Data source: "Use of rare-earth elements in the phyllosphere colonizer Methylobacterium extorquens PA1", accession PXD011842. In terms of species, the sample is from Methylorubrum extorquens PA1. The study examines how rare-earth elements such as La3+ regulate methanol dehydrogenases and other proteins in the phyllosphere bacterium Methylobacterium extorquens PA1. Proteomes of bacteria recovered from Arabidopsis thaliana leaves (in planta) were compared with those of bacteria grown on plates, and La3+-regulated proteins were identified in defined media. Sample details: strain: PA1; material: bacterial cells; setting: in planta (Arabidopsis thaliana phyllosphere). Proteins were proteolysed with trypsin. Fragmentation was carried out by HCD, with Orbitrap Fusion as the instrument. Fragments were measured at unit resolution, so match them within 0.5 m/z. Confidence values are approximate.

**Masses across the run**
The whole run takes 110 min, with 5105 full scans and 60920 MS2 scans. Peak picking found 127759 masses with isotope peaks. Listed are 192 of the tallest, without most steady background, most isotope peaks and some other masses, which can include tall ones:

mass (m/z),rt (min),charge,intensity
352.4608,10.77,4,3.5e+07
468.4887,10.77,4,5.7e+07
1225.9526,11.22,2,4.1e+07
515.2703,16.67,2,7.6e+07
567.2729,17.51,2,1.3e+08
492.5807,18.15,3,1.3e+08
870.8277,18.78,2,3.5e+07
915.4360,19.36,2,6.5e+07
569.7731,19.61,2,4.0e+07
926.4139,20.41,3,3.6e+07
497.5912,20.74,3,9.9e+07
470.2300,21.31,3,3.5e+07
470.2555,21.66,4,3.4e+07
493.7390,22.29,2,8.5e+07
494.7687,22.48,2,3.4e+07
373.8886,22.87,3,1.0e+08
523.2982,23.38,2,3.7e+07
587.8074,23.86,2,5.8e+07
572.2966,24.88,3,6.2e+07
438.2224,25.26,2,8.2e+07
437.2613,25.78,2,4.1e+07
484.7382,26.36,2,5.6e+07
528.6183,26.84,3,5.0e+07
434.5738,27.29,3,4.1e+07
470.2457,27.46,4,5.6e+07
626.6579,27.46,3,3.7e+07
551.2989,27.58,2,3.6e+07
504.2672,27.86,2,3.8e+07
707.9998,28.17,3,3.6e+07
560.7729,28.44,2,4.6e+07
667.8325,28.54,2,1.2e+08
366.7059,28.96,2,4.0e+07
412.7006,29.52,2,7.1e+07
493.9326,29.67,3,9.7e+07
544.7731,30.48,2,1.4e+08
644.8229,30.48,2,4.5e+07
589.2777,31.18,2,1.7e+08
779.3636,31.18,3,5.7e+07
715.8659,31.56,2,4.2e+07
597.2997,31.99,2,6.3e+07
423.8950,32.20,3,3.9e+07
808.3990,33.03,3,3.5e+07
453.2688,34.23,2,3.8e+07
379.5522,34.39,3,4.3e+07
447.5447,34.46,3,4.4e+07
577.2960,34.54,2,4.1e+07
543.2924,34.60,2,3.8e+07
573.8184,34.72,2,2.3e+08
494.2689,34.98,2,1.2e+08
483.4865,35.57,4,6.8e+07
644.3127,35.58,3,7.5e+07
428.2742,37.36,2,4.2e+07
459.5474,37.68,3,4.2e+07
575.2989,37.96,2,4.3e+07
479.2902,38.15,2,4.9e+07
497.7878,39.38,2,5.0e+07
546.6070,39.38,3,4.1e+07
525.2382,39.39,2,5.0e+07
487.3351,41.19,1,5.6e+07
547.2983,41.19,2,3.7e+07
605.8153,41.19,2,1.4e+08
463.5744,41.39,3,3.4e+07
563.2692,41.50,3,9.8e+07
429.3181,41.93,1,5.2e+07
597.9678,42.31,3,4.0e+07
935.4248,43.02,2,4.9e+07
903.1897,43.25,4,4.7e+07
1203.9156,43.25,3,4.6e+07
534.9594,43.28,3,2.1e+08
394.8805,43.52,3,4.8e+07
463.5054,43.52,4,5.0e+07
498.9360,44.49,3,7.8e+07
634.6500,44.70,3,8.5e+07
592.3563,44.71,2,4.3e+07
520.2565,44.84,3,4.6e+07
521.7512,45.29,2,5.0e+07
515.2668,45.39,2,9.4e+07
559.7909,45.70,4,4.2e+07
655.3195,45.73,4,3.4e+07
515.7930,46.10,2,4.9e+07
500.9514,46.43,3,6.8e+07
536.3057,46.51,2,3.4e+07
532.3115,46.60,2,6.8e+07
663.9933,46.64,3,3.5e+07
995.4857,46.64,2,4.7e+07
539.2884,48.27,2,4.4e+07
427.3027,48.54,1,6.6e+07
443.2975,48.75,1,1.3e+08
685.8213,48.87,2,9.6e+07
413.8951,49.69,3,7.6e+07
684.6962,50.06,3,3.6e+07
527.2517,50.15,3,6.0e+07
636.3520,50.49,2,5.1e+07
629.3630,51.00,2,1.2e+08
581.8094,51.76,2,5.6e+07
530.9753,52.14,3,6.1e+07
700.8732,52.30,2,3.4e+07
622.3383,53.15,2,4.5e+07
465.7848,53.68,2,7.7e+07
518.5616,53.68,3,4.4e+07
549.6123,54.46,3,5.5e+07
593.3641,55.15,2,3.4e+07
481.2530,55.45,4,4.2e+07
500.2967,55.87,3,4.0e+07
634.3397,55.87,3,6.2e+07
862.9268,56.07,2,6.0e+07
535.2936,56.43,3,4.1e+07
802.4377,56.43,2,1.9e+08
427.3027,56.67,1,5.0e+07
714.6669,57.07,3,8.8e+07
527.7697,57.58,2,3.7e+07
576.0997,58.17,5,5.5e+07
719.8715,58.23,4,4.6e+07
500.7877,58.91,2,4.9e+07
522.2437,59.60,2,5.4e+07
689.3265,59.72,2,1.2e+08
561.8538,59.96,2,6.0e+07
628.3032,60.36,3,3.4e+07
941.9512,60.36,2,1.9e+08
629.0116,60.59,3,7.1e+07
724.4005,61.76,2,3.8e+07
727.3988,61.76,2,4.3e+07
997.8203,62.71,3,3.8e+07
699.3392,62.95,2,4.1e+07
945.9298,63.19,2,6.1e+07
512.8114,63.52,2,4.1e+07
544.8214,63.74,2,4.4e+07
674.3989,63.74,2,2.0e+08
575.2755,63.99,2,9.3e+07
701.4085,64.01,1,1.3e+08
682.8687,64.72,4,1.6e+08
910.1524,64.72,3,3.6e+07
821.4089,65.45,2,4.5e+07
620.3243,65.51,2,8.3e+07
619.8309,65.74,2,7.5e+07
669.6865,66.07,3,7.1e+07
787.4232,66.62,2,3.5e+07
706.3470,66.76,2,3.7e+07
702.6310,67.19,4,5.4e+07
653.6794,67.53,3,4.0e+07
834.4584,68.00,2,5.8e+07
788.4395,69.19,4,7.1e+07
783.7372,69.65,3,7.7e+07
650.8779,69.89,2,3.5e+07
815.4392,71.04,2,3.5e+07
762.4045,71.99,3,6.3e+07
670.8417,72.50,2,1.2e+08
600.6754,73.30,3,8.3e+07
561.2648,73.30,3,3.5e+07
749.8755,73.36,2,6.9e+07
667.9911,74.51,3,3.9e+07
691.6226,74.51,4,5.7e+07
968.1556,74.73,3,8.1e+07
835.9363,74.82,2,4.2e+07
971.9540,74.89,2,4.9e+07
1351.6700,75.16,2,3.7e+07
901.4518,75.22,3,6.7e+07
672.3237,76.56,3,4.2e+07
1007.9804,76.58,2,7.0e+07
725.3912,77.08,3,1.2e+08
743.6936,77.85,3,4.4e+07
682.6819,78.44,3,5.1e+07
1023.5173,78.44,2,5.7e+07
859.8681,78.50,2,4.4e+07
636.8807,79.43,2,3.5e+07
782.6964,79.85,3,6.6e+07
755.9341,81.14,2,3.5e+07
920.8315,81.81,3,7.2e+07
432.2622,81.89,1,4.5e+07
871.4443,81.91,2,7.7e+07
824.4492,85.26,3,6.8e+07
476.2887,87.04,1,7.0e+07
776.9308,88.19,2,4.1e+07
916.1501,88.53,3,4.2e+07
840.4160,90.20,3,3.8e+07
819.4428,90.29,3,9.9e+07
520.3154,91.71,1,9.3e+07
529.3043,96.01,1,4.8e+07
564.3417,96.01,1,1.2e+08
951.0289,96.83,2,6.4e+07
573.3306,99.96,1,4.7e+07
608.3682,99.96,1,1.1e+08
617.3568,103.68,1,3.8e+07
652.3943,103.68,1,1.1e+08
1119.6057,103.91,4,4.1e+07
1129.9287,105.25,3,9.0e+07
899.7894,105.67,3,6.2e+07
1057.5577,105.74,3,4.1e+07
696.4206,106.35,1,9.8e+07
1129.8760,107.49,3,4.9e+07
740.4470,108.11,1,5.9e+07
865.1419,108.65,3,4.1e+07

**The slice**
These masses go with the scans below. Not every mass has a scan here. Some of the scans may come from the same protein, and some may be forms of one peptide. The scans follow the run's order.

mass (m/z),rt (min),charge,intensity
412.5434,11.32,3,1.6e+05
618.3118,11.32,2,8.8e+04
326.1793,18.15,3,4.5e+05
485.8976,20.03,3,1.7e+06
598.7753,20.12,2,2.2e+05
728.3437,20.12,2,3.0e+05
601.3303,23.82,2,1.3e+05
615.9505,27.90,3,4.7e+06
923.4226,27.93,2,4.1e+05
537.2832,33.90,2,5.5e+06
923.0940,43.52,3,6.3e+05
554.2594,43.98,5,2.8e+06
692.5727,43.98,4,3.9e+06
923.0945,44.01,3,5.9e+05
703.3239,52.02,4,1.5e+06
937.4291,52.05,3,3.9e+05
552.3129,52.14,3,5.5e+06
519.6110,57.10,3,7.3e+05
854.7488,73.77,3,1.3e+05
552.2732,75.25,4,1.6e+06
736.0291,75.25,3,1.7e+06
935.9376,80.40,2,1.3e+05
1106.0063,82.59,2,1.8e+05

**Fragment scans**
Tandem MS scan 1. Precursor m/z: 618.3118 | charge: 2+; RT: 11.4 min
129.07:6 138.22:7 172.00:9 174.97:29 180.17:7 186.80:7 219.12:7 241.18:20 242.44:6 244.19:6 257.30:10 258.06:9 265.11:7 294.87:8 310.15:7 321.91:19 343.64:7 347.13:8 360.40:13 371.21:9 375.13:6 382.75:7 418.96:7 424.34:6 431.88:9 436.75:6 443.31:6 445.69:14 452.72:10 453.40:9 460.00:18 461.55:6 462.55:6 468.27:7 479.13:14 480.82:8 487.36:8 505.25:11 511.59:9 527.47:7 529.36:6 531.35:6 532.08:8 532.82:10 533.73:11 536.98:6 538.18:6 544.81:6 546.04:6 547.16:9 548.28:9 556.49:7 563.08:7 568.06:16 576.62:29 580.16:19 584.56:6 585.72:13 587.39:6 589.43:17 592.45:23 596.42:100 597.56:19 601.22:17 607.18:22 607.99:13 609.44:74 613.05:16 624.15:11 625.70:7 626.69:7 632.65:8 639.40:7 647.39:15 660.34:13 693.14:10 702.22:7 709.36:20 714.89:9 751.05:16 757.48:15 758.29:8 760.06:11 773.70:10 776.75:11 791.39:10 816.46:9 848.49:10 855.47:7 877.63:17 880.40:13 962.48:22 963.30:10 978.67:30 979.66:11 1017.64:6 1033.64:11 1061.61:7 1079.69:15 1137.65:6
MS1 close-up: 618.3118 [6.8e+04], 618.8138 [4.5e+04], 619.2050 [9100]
Match: TRTTEAMGNVR [confident]
From: ATP synthase subunit b 2 (atpF2, A9VYW8, Methylorubrum extorquens)
Peak annotations:
576.62	y5
647.39	y6
877.63	y8
978.67	y9
568.06	y10²⁺
589.43	b5
660.34	b6
791.39	b7
848.49	b8
962.48	b9
1061.61	b10
257.30	y2-NH3
241.18	b2-NH3
443.31	b4-NH3
609.44	prec-H2O²⁺
963.30	b9+i
979.66	y9+i

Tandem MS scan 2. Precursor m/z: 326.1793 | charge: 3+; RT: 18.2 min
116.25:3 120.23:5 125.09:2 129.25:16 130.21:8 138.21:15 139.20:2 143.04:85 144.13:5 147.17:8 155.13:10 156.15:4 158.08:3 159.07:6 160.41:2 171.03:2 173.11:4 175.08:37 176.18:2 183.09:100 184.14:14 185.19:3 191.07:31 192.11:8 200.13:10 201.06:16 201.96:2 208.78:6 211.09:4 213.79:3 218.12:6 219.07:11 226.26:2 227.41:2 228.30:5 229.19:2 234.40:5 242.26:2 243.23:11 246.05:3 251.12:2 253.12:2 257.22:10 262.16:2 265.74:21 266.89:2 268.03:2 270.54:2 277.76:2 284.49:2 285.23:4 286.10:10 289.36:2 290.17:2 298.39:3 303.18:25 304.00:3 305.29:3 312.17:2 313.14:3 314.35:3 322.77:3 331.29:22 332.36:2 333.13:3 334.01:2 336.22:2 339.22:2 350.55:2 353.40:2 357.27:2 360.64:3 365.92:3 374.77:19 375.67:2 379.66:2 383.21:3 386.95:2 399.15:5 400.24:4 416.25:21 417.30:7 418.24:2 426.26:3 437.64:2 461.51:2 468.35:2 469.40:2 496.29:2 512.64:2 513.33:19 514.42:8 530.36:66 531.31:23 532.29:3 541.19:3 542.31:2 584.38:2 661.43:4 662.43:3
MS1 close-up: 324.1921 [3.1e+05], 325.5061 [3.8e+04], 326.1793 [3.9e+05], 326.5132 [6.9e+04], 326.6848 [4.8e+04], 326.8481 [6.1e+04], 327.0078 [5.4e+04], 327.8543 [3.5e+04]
Match: EVSMNIKR [confident]
From: Small ribosomal subunit protein uS13 (rpsM, A9W4R8, Methylorubrum extorquens)
Peak annotations:
175.08	y1
303.18	y2
416.25	y3
530.36	y4
265.74	y4²⁺
661.43	y5
331.29	y5²⁺
374.77	y6²⁺
286.10	y2-NH3
513.33	y4-NH3
201.06	a2
417.30	y3+i
514.42	y4-NH3+i
531.31	y4+i

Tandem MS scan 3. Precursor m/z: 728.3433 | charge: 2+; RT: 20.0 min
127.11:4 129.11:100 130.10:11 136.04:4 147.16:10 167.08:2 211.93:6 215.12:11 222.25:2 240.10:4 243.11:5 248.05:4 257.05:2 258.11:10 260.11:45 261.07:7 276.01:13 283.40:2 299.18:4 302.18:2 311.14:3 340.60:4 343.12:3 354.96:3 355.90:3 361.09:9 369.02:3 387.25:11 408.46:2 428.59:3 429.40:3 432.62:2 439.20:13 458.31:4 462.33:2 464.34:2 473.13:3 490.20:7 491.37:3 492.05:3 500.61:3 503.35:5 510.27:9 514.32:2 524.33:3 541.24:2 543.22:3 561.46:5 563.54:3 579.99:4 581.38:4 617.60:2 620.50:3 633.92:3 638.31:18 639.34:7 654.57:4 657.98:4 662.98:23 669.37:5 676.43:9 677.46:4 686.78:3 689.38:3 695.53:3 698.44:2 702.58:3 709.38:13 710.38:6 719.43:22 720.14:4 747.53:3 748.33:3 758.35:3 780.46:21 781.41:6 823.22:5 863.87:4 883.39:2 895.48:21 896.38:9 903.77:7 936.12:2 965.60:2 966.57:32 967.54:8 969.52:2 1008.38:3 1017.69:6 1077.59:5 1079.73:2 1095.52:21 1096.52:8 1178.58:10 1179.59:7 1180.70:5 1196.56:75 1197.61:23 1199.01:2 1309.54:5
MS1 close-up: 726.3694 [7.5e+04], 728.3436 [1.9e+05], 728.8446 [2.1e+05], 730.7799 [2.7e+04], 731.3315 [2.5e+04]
Match: MKTEADAAGAAYEK [confident]
From: ATP synthase subunit b 2 (atpF2, A9VYW8, Methylorubrum extorquens)
Peak annotations:
147.16	y1
276.01	y2
439.20	y3
510.27	y4
581.38	y5
638.31	y6
709.38	y7
780.46	y8
895.48	y9
966.57	y10
1095.52	y11
1196.56	y12
662.98	y13²⁺
260.11	b2
361.09	b3
490.20	b4
676.43	b6
1309.54	b13
129.11	y1-H2O
258.11	y2-H2O
1077.59	y11-H2O
1178.58	y12-H2O
243.11	b2-NH3
343.12	b3-H2O
473.13	b4-NH3
543.22	b5-H2O
462.33	a4
719.43	prec-H2O²⁺
136.04	imm. Y
491.37	b4+i
639.34	y6+i
677.46	b6+i
710.38	y7+i
781.41	y8+i
896.38	y9+i
967.54	y10+i
1096.52	y11+i
1197.61	y12+i

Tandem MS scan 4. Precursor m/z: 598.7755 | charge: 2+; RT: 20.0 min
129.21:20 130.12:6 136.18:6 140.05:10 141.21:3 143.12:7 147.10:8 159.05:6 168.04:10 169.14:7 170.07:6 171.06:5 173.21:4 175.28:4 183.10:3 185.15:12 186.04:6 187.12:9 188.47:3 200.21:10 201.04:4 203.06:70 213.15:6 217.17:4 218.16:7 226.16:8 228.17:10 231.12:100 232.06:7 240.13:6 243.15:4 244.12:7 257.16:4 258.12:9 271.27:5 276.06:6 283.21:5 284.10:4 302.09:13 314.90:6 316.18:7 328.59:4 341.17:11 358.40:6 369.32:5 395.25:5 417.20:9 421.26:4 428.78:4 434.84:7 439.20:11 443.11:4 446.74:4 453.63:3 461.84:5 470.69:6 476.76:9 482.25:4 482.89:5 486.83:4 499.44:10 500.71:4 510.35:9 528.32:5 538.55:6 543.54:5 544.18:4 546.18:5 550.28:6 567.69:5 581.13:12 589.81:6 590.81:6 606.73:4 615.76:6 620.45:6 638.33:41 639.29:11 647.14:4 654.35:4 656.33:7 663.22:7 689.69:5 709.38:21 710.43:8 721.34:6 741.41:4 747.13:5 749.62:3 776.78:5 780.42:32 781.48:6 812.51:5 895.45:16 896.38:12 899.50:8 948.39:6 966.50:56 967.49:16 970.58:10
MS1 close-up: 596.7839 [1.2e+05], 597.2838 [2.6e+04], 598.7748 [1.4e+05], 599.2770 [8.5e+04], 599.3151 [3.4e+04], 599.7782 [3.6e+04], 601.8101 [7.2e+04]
Compared with scan 3, the neutral mass is about 259.14 Da lighter. Shared peaks include that scan's y1, y3, y4, y6, y7, y8, y9 and y10. Shifted by that mass: that scan's b4 to 231.12 (b2 here), b6 to 417.20 (b4 here).
Match: TEADAAGAAYEK [confident]
From: ATP synthase subunit b 2 (atpF2, A9VYW8, Methylorubrum extorquens)
Peak annotations:
147.10	y1
439.20	y3
510.35	y4
638.33	y6
709.38	y7
780.42	y8
895.45	y9
966.50	y10
231.12	b2
302.09	b3
417.20	b4
129.21	y1-H2O
258.12	y2-H2O
421.26	y3-H2O
213.15	b2-H2O
203.06	a2
136.18	imm. Y
639.29	y6+i
710.43	y7+i
781.48	y8+i
896.38	y9+i
967.49	y10+i

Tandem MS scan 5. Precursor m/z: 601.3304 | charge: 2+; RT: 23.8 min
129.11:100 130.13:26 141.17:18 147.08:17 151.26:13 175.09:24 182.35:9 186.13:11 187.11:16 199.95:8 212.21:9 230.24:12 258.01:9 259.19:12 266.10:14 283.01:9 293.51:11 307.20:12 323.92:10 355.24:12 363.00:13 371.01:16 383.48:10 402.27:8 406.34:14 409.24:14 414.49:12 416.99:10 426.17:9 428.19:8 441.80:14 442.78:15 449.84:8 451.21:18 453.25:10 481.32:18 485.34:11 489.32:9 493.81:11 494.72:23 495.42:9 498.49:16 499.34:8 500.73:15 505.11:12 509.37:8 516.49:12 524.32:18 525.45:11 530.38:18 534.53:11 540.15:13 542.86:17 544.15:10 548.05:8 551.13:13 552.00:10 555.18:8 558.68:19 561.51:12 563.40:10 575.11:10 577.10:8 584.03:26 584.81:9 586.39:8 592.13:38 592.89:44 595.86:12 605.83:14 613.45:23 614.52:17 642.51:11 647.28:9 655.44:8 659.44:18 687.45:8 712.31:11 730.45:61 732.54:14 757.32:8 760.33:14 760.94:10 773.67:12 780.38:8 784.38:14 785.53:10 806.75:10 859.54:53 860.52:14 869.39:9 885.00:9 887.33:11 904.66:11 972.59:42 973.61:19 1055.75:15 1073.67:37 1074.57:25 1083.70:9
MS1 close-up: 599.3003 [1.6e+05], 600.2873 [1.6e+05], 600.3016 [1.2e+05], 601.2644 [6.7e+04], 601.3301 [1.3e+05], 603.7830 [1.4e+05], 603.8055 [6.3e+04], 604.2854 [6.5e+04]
Match: KTLEAELNQR [confident]
From: ATP synthase subunit b 2 (atpF2, A9VYW8, Methylorubrum extorquens)
Peak annotations:
175.09	y1
530.38	y4
659.44	y5
730.45	y6
859.54	y7
972.59	y8
1073.67	y9
230.24	b2
212.21	b2-H2O
655.44	b6-NH3
592.13	prec-H2O²⁺
860.52	y7+i
973.61	y8+i
1074.57	y9+i

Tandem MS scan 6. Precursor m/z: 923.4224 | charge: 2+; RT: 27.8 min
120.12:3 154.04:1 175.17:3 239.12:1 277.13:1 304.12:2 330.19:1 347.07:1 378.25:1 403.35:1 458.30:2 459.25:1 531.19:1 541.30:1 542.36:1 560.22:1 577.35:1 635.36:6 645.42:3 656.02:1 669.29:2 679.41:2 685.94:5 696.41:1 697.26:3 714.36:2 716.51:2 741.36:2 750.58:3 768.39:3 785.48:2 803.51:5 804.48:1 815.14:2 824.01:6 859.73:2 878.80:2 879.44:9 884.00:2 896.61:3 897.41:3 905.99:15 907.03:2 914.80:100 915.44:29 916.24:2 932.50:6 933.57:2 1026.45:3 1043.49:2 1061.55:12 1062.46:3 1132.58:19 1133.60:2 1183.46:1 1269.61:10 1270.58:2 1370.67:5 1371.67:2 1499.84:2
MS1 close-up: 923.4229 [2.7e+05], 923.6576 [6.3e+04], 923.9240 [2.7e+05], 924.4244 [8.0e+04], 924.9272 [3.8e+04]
Match: QAFETHAEESANQVER [confident]
From: Uncharacterized protein (Mchl_3906, B7KYG7, Methylorubrum extorquens)
Peak annotations:
175.17	y1
645.42	y5
716.51	y6
803.51	y7
932.50	y8
1061.55	y9
1132.58	y10
1269.61	y11
635.36	y11²⁺
1370.67	y12
685.94	y12²⁺
1499.84	y13
750.58	y13²⁺
824.01	y14²⁺
577.35	b5
714.36	b6
741.36	y13-H2O²⁺
330.19	b3-NH3
458.30	b4-H2O
696.41	b6-H2O
697.26	b6-NH3
768.39	b7-NH3
897.41	b8-NH3
1026.45	b9-NH3
914.80	prec-H2O²⁺
120.12	imm. F
804.48	y7+i
933.57	y8+i
1062.46	y9+i
1133.60	y10+i
1270.58	y11+i
1371.67	y12+i

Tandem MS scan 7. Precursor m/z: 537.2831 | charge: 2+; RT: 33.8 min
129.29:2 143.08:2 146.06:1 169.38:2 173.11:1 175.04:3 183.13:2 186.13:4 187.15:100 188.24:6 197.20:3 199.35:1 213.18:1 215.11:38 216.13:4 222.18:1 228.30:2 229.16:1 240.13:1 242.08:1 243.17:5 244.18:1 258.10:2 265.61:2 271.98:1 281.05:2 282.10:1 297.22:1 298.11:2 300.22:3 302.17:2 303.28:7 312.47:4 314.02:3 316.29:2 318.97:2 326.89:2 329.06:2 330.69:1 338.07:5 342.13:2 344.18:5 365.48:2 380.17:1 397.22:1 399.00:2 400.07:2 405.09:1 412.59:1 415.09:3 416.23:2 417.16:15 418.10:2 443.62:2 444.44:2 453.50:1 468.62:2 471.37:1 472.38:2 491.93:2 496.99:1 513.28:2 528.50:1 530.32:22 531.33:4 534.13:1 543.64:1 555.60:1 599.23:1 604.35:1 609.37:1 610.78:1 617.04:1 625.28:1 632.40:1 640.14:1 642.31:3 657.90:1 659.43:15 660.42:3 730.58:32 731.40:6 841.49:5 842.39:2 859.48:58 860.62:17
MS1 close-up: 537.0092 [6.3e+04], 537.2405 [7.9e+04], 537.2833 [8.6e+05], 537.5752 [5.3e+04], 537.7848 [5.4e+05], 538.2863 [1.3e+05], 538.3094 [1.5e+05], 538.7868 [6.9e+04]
Relative to scan 5, the neutral mass is about 128.09 Da lighter. The peaks in common include that scan's y1, y4, y5, y6 and y7.
Match: TLEAELNQR [confident]
From: ATP synthase subunit b 2 (atpF2, A9VYW8, Methylorubrum extorquens)
Peak annotations:
175.04	y1
303.28	y2
417.16	y3
530.32	y4
659.43	y5
730.58	y6
859.48	y7
215.11	b2
344.18	b3
415.09	b4
513.28	y4-NH3
642.31	y5-NH3
841.49	y7-H2O
197.20	b2-H2O
187.15	a2
418.10	y3+i
531.33	y4+i
660.42	y5+i
731.40	y6+i
842.39	y7-H2O+i
860.62	y7+i

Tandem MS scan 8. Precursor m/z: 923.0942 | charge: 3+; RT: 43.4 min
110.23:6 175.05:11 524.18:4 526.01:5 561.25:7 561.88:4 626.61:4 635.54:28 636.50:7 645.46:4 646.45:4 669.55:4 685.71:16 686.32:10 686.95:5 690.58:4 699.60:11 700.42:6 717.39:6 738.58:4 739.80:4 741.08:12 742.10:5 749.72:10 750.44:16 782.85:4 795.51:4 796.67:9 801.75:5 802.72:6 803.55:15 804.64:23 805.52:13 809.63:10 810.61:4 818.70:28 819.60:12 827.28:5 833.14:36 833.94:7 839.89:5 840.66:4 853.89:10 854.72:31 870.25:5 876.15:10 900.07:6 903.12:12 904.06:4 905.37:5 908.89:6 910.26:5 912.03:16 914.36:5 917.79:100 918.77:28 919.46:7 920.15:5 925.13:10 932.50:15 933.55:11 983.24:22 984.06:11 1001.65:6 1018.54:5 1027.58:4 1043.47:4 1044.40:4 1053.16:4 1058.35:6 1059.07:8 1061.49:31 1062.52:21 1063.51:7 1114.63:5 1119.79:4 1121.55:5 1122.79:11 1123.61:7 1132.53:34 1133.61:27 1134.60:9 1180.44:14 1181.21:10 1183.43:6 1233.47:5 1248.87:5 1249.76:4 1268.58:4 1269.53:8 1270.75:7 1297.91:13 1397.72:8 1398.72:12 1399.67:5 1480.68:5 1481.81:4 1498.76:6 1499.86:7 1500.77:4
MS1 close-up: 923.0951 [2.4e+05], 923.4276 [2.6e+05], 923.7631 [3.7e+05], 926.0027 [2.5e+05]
Relative to scan 6, the neutral mass is about 921.43 Da heavier. The peaks in common include that scan's y5, y7, y8, y9, y10, y11, y11²⁺ and y12²⁺. Shifted by that mass: that scan's b5 to 1498.76 (b13 here).
Match: AAEHDELRQAFETHAEESANQVER [confident]
From: Uncharacterized protein (Mchl_3906, B7KYG7, Methylorubrum extorquens)
Peak annotations:
175.05	y1
645.46	y5
803.55	y7
932.50	y8
1061.49	y9
1132.53	y10
1269.53	y11
635.54	y11²⁺
685.71	y12²⁺
1001.65	y17²⁺
1122.79	y19²⁺
1180.44	y20²⁺
833.14	y21³⁺
524.18	b5
1121.55	b10
561.25	b10²⁺
1268.58	b11
1397.72	b12
699.60	b12²⁺
1498.76	b13
749.72	b13²⁺
818.70	b14²⁺
853.89	b15²⁺
983.24	b17²⁺
1043.47	y9-H2O
905.37	b8-NH3
1480.68	b13-H2O
809.63	b14-H2O²⁺
933.55	y8+i
1062.52	y9+i
1133.61	y10+i
1481.81	b13-H2O+i

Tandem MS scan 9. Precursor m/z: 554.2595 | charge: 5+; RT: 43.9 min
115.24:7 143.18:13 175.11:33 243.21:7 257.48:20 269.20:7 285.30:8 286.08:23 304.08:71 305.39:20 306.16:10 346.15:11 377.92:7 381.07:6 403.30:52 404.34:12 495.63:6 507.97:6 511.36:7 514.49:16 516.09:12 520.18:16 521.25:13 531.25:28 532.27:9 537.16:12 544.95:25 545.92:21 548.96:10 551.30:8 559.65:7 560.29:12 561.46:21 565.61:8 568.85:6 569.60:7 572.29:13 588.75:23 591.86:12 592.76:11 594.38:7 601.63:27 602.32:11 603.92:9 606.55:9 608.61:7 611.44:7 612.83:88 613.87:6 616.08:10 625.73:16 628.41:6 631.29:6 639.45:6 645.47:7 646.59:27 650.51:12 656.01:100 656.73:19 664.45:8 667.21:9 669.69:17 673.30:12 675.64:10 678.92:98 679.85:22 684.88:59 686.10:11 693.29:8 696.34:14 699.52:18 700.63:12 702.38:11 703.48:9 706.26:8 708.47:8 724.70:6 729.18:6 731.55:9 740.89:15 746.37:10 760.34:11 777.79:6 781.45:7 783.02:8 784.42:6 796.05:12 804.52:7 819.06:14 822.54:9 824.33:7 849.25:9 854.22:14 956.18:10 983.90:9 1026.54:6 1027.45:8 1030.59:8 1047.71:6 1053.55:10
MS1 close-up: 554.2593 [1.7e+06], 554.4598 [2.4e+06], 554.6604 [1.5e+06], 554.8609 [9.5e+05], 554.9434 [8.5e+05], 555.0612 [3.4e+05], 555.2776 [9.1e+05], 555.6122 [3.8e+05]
Same neutral mass as scan 8, in a different charge state and at about the same time. The peaks in common include scan 8's b10²⁺, b12²⁺, b15²⁺, y1 and y5.
Match: AAEHDELRQAFETHAEESANQVER [confident]
From: Uncharacterized protein (Mchl_3906, B7KYG7, Methylorubrum extorquens)
Peak annotations:
175.11	y1
304.08	y2
403.30	y3
531.25	y4
645.47	y5
143.18	b2
561.46	b10²⁺
699.52	b12²⁺
854.22	b15²⁺
612.83	b16³⁺
656.01	b17³⁺
1026.54	b18²⁺
684.88	b18³⁺
404.34	y3+i
532.27	y4+i

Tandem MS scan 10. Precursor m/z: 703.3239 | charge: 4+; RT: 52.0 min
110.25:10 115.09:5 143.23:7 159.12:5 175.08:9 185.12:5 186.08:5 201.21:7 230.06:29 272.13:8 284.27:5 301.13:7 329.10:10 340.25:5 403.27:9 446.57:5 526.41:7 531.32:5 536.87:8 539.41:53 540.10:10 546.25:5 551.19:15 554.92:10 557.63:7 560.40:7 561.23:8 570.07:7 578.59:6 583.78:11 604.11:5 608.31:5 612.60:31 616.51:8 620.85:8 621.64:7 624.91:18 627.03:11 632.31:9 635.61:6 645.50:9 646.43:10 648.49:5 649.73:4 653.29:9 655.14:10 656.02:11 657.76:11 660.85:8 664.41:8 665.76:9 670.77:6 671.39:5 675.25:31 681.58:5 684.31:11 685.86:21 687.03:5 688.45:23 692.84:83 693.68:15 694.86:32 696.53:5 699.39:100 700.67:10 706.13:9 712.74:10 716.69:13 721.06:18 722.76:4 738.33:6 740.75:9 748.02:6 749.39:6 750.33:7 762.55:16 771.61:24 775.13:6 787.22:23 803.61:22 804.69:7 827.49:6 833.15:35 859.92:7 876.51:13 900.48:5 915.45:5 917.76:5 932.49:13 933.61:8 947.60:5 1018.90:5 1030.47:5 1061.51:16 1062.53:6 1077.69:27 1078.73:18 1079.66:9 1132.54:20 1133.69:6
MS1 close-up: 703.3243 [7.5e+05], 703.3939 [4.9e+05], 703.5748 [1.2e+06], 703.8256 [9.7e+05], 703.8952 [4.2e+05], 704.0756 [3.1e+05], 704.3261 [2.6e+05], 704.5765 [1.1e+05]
Match: [+43.0058]-AAEHDELRQAFETHAEESANQVER [tentative]
From: Uncharacterized protein (Mchl_3906, B7KYG7, Methylorubrum extorquens), if the peptide is right
Peak annotations:
175.08	y1
403.27	y3
531.32	y4
645.50	y5
932.49	y8
1061.51	y9
1132.54	y10
685.86	y12²⁺
750.33	y13²⁺
787.22	y20³⁺
833.15	y21³⁺
115.09	b1
186.08	b2
721.06	b12²⁺
771.61	b13²⁺
762.55	b13-H2O²⁺
803.61	b21³⁺ or y7
110.25	imm. H
933.61	y8+i
1062.53	y9+i
1133.69	y10+i

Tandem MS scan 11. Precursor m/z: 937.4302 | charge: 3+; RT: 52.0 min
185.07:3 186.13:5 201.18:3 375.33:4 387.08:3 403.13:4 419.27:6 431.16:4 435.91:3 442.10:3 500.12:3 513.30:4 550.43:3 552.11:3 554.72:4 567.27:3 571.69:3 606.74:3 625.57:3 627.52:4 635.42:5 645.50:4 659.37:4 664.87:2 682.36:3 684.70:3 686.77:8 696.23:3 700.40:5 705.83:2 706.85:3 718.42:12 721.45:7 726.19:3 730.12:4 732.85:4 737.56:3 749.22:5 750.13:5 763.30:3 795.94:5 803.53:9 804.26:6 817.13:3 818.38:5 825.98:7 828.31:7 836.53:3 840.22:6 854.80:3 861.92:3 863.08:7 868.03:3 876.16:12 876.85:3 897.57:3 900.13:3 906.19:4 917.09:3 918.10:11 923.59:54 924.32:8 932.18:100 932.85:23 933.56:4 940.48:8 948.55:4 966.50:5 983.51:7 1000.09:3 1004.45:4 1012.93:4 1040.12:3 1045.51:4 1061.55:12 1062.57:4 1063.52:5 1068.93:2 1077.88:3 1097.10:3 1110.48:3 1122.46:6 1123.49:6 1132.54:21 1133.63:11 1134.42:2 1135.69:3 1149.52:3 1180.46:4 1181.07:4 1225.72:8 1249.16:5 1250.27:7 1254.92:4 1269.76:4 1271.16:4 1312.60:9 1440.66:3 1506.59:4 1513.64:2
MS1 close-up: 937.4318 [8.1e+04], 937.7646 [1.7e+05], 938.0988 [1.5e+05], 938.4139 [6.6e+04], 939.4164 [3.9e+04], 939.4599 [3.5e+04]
Against scan 8, this peptide measures about 43.01 Da heavier. The peaks in common include that scan's y5, y7, y9, y10 and y11. Moved by the same mass: that scan's b5 to 567.27, b12 to 1440.66.
Match: [+43.0058]-AAEHDELRQAFETHAEESANQVER [leaning]
From: Uncharacterized protein (Mchl_3906, B7KYG7, Methylorubrum extorquens), if the peptide is right
Peak annotations:
645.50	y5
803.53	y7
1061.55	y9
1132.54	y10
1269.76	y11
923.59	y16²⁺
186.13	b2
567.27	b5
696.23	b6
1440.66	b12
513.30	y4-H2O
1062.57	y9+i
1133.63	y10+i

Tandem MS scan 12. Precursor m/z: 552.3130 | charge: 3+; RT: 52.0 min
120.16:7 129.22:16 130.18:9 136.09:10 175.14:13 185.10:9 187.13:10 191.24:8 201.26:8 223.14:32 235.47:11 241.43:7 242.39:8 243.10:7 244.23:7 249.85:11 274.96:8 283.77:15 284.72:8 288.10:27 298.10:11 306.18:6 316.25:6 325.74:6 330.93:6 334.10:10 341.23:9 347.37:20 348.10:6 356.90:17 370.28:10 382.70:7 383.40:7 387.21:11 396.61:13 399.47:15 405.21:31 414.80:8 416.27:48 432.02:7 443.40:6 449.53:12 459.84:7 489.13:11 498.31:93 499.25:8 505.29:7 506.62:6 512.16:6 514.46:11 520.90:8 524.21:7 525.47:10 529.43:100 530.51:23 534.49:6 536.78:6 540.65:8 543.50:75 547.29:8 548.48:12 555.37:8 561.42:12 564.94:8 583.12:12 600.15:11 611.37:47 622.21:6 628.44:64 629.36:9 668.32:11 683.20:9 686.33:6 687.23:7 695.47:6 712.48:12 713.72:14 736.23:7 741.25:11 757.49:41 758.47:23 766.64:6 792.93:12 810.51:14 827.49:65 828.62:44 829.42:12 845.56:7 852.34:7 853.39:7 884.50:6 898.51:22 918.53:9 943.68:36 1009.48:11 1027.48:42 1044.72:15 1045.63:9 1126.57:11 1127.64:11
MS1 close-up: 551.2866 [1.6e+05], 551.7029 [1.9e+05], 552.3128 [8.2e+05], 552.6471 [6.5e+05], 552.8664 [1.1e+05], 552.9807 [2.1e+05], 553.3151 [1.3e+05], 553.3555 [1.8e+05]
Match: RVNQLTDAEVLQIR [confident]
From: Small ribosomal subunit protein uS13 (rpsM, A9W4R8, Methylorubrum extorquens)
Peak annotations:
175.14	y1
288.10	y2
416.27	y3
529.43	y4
628.44	y5
757.49	y6
943.68	y8
1044.72	y9
370.28	b3
498.31	b4
249.85	b4²⁺
611.37	b5
306.18	b5²⁺
712.48	b6
356.90	b6²⁺
827.49	b7
898.51	b8
1027.48	b9
514.46	b9²⁺
1126.57	b10
695.47	b6-NH3
405.21	b7-H2O²⁺
505.29	b9-H2O²⁺
499.25	b4+i
530.51	y4+i
629.36	y5+i
758.47	y6+i
1045.63	y9+i

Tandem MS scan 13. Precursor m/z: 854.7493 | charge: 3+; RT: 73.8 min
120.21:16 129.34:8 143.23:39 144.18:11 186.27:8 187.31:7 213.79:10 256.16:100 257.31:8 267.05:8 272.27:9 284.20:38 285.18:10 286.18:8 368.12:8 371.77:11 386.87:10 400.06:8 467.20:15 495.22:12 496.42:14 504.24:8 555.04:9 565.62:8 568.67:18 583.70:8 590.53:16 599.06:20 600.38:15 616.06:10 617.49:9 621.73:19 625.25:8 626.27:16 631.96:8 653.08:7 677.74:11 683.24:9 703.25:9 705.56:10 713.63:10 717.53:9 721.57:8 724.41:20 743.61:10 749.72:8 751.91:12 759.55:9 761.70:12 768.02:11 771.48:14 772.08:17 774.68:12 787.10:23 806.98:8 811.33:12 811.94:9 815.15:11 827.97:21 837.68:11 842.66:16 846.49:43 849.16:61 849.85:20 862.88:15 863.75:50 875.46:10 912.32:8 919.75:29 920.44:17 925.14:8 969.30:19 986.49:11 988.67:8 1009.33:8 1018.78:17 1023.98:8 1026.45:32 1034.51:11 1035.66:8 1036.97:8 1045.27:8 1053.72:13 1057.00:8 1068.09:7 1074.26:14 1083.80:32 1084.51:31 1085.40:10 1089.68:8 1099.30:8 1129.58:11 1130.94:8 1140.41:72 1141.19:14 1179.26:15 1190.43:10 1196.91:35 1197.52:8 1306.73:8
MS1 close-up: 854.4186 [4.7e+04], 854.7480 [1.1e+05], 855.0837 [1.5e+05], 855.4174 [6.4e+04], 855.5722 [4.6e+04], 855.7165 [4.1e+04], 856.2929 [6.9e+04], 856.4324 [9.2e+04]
Match: no confident match

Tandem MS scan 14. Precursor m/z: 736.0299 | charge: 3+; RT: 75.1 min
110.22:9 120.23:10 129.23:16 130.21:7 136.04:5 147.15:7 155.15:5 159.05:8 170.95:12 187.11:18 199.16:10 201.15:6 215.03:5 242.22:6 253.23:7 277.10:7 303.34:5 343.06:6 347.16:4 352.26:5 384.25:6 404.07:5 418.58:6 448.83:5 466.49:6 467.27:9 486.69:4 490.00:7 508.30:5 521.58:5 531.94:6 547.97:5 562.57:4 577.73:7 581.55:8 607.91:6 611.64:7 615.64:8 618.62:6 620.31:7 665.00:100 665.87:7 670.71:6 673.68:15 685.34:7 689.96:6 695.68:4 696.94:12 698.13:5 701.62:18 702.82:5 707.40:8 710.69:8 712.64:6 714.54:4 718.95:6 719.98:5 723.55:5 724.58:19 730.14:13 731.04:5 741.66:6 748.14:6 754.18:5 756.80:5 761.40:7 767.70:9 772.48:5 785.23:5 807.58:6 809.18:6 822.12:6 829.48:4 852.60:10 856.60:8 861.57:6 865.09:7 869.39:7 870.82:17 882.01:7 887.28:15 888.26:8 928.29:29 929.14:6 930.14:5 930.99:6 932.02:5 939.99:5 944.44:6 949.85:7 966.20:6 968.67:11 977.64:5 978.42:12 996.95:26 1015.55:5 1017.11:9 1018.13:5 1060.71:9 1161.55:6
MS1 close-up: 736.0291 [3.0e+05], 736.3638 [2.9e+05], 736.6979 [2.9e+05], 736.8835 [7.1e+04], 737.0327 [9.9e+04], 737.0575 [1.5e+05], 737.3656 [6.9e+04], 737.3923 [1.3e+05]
Match: TLHDAFYETLKDVYYAEK [confident]
From: Uncharacterized protein (Mchl_3906, B7KYG7, Methylorubrum extorquens)
Peak annotations:
147.15	y1
347.16	y3
772.48	y6
887.28	y7
1015.55	y8
615.64	y10²⁺
870.82	y14²⁺
928.29	y15²⁺
996.95	y16²⁺
665.00	y16³⁺
352.26	b3
467.27	b4
685.34	b6
767.70	b13²⁺
129.23	y1-H2O
187.11	a2
730.14	prec-H2O³⁺
110.22	imm. H
120.23	imm. F
136.04	imm. Y
888.26	y7+i

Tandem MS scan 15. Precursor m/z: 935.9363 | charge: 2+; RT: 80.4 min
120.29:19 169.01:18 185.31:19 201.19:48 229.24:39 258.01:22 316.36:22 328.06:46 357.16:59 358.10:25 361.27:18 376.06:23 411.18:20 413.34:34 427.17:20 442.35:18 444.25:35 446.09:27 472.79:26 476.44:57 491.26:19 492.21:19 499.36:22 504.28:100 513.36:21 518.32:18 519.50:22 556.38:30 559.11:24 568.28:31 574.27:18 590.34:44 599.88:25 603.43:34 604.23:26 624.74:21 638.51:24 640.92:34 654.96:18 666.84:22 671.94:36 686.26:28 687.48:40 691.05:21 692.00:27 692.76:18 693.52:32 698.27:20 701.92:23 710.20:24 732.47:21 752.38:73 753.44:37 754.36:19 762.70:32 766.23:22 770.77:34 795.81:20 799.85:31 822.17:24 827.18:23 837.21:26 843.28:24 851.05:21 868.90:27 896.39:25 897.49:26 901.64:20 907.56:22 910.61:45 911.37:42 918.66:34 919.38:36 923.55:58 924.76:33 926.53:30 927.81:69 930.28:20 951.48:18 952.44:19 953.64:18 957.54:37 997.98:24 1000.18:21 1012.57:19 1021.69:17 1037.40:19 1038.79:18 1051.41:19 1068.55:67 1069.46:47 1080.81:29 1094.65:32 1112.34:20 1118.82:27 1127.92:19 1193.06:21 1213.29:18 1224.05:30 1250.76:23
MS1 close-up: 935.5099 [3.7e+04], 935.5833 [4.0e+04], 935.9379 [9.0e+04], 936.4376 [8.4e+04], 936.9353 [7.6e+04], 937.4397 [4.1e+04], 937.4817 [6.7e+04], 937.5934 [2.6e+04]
Match: DIQFVEAGTGTPDSFMR [confident]
From: Cupin domain-containing protein (KEC54_03170, A0AAX3WGC6, Methylorubrum extorquens)
Peak annotations:
752.38	y6
910.61	y8
1068.55	y10
822.17	y15²⁺
229.24	b2
357.16	b3
504.28	b4
603.43	b5
732.47	b6
201.19	a2
927.81	prec-NH3²⁺
120.29	imm. F
753.44	y6+i
1069.46	y10+i

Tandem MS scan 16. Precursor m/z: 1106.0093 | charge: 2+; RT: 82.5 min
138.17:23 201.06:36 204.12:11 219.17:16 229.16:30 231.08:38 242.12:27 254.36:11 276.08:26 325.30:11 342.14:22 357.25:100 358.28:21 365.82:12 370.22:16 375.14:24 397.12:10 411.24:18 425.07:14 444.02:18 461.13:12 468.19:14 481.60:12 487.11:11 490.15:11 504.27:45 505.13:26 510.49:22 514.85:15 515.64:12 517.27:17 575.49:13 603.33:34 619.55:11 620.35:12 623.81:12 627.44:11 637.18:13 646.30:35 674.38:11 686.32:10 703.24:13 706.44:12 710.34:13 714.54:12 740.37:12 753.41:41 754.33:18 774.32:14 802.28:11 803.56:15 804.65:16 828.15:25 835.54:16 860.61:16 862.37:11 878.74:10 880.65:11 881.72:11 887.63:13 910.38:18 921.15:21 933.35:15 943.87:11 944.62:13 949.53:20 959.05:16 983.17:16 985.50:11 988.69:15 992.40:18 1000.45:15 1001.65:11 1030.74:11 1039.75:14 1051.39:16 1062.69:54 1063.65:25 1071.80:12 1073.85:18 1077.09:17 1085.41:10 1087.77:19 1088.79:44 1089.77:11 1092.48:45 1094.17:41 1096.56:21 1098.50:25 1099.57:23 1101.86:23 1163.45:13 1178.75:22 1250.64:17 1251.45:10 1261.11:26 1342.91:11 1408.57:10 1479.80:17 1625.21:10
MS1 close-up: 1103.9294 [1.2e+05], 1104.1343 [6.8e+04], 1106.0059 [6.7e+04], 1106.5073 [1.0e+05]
Against scan 15, the neutral mass is about 340.15 Da heavier. The peaks in common include scan 15's b2, b3, b4 and b5. Moved by the same mass: scan 15's y6 to 1092.48 (y9 here), y8 to 1250.64 (y11 here), y10 to 1408.57 (y13 here).
Match: DIQFVEAGTGTPDSFMRQPD [confident]
From: Cupin domain-containing protein (KEC54_03170, A0AAX3WGC6, Methylorubrum extorquens)
Peak annotations:
231.08	y2
646.30	y5
1092.48	y9
1250.64	y11
1408.57	y13
1479.80	y14
740.37	y14²⁺
229.16	b2
357.25	b3
504.27	b4
603.33	b5
342.14	y3-NH3
862.37	y7-H2O
1000.45	b10-H2O
201.06	a2
358.28	b3+i
1001.65	b10-H2O+i
1251.45	y11+i

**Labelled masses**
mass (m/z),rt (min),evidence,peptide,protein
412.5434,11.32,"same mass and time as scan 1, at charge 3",TRTTEAMGNVR,atpF2
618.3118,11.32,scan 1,TRTTEAMGNVR,atpF2
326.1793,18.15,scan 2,EVSMNIKR,rpsM
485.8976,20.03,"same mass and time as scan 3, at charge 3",MKTEADAAGAAYEK,atpF2
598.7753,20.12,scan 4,TEADAAGAAYEK,atpF2
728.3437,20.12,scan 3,MKTEADAAGAAYEK,atpF2
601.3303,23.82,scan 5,KTLEAELNQR,atpF2
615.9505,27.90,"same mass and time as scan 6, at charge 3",QAFETHAEESANQVER,Uncharacterized protein (B7KYG7)
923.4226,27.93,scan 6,QAFETHAEESANQVER,Uncharacterized protein (B7KYG7)
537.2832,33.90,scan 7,TLEAELNQR,atpF2
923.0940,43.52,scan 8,AAEHDELRQAFETHAEESANQVER,Uncharacterized protein (B7KYG7)
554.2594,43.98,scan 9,AAEHDELRQAFETHAEESANQVER,Uncharacterized protein (B7KYG7)
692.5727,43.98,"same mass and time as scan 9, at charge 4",AAEHDELRQAFETHAEESANQVER,Uncharacterized protein (B7KYG7)
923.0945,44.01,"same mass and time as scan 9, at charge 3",AAEHDELRQAFETHAEESANQVER,Uncharacterized protein (B7KYG7)
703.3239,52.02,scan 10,[+43.0058]-AAEHDELRQAFETHAEESANQVER (only a guess),"Uncharacterized protein (B7KYG7), if the peptide is right"
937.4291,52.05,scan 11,[+43.0058]-AAEHDELRQAFETHAEESANQVER (uncertain),"Uncharacterized protein (B7KYG7), if the peptide is right"
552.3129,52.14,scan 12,RVNQLTDAEVLQIR,rpsM
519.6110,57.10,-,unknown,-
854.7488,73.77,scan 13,unknown,-
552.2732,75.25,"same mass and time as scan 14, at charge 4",TLHDAFYETLKDVYYAEK,Uncharacterized protein (B7KYG7)
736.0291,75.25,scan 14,TLHDAFYETLKDVYYAEK,Uncharacterized protein (B7KYG7)
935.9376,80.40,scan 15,DIQFVEAGTGTPDSFMR,Cupin domain-containing protein (A0AAX3WGC6)
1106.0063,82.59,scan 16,DIQFVEAGTGTPDSFMRQPD,Cupin domain-containing protein (A0AAX3WGC6)

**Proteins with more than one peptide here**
- Scans 1, 3, 4, 5 and 7: 5 peptides of ATP synthase subunit b 2 (atpF2, A9VYW8, Methylorubrum extorquens). These scans cover residues 95-108, 137-146 and 156-166 of its 201 residues.
- Scans 2 and 12: 2 peptides of Small ribosomal subunit protein uS13 (rpsM, A9W4R8, Methylorubrum extorquens). These scans cover residues 44-57 and 73-80 of its 122 residues.
- Scans 6, 8, 9 and 14: 3 peptides of Uncharacterized protein (Mchl_3906, B7KYG7, Methylorubrum extorquens). These scans cover residues 7-24 and 36-59 of its 180 residues. Scans 10 and 11 may belong here too.
- Scans 15 and 16: 2 peptides of Cupin domain-containing protein (KEC54_03170, A0AAX3WGC6, Methylorubrum extorquens). These scans cover residues 120-139 of its 139 residues.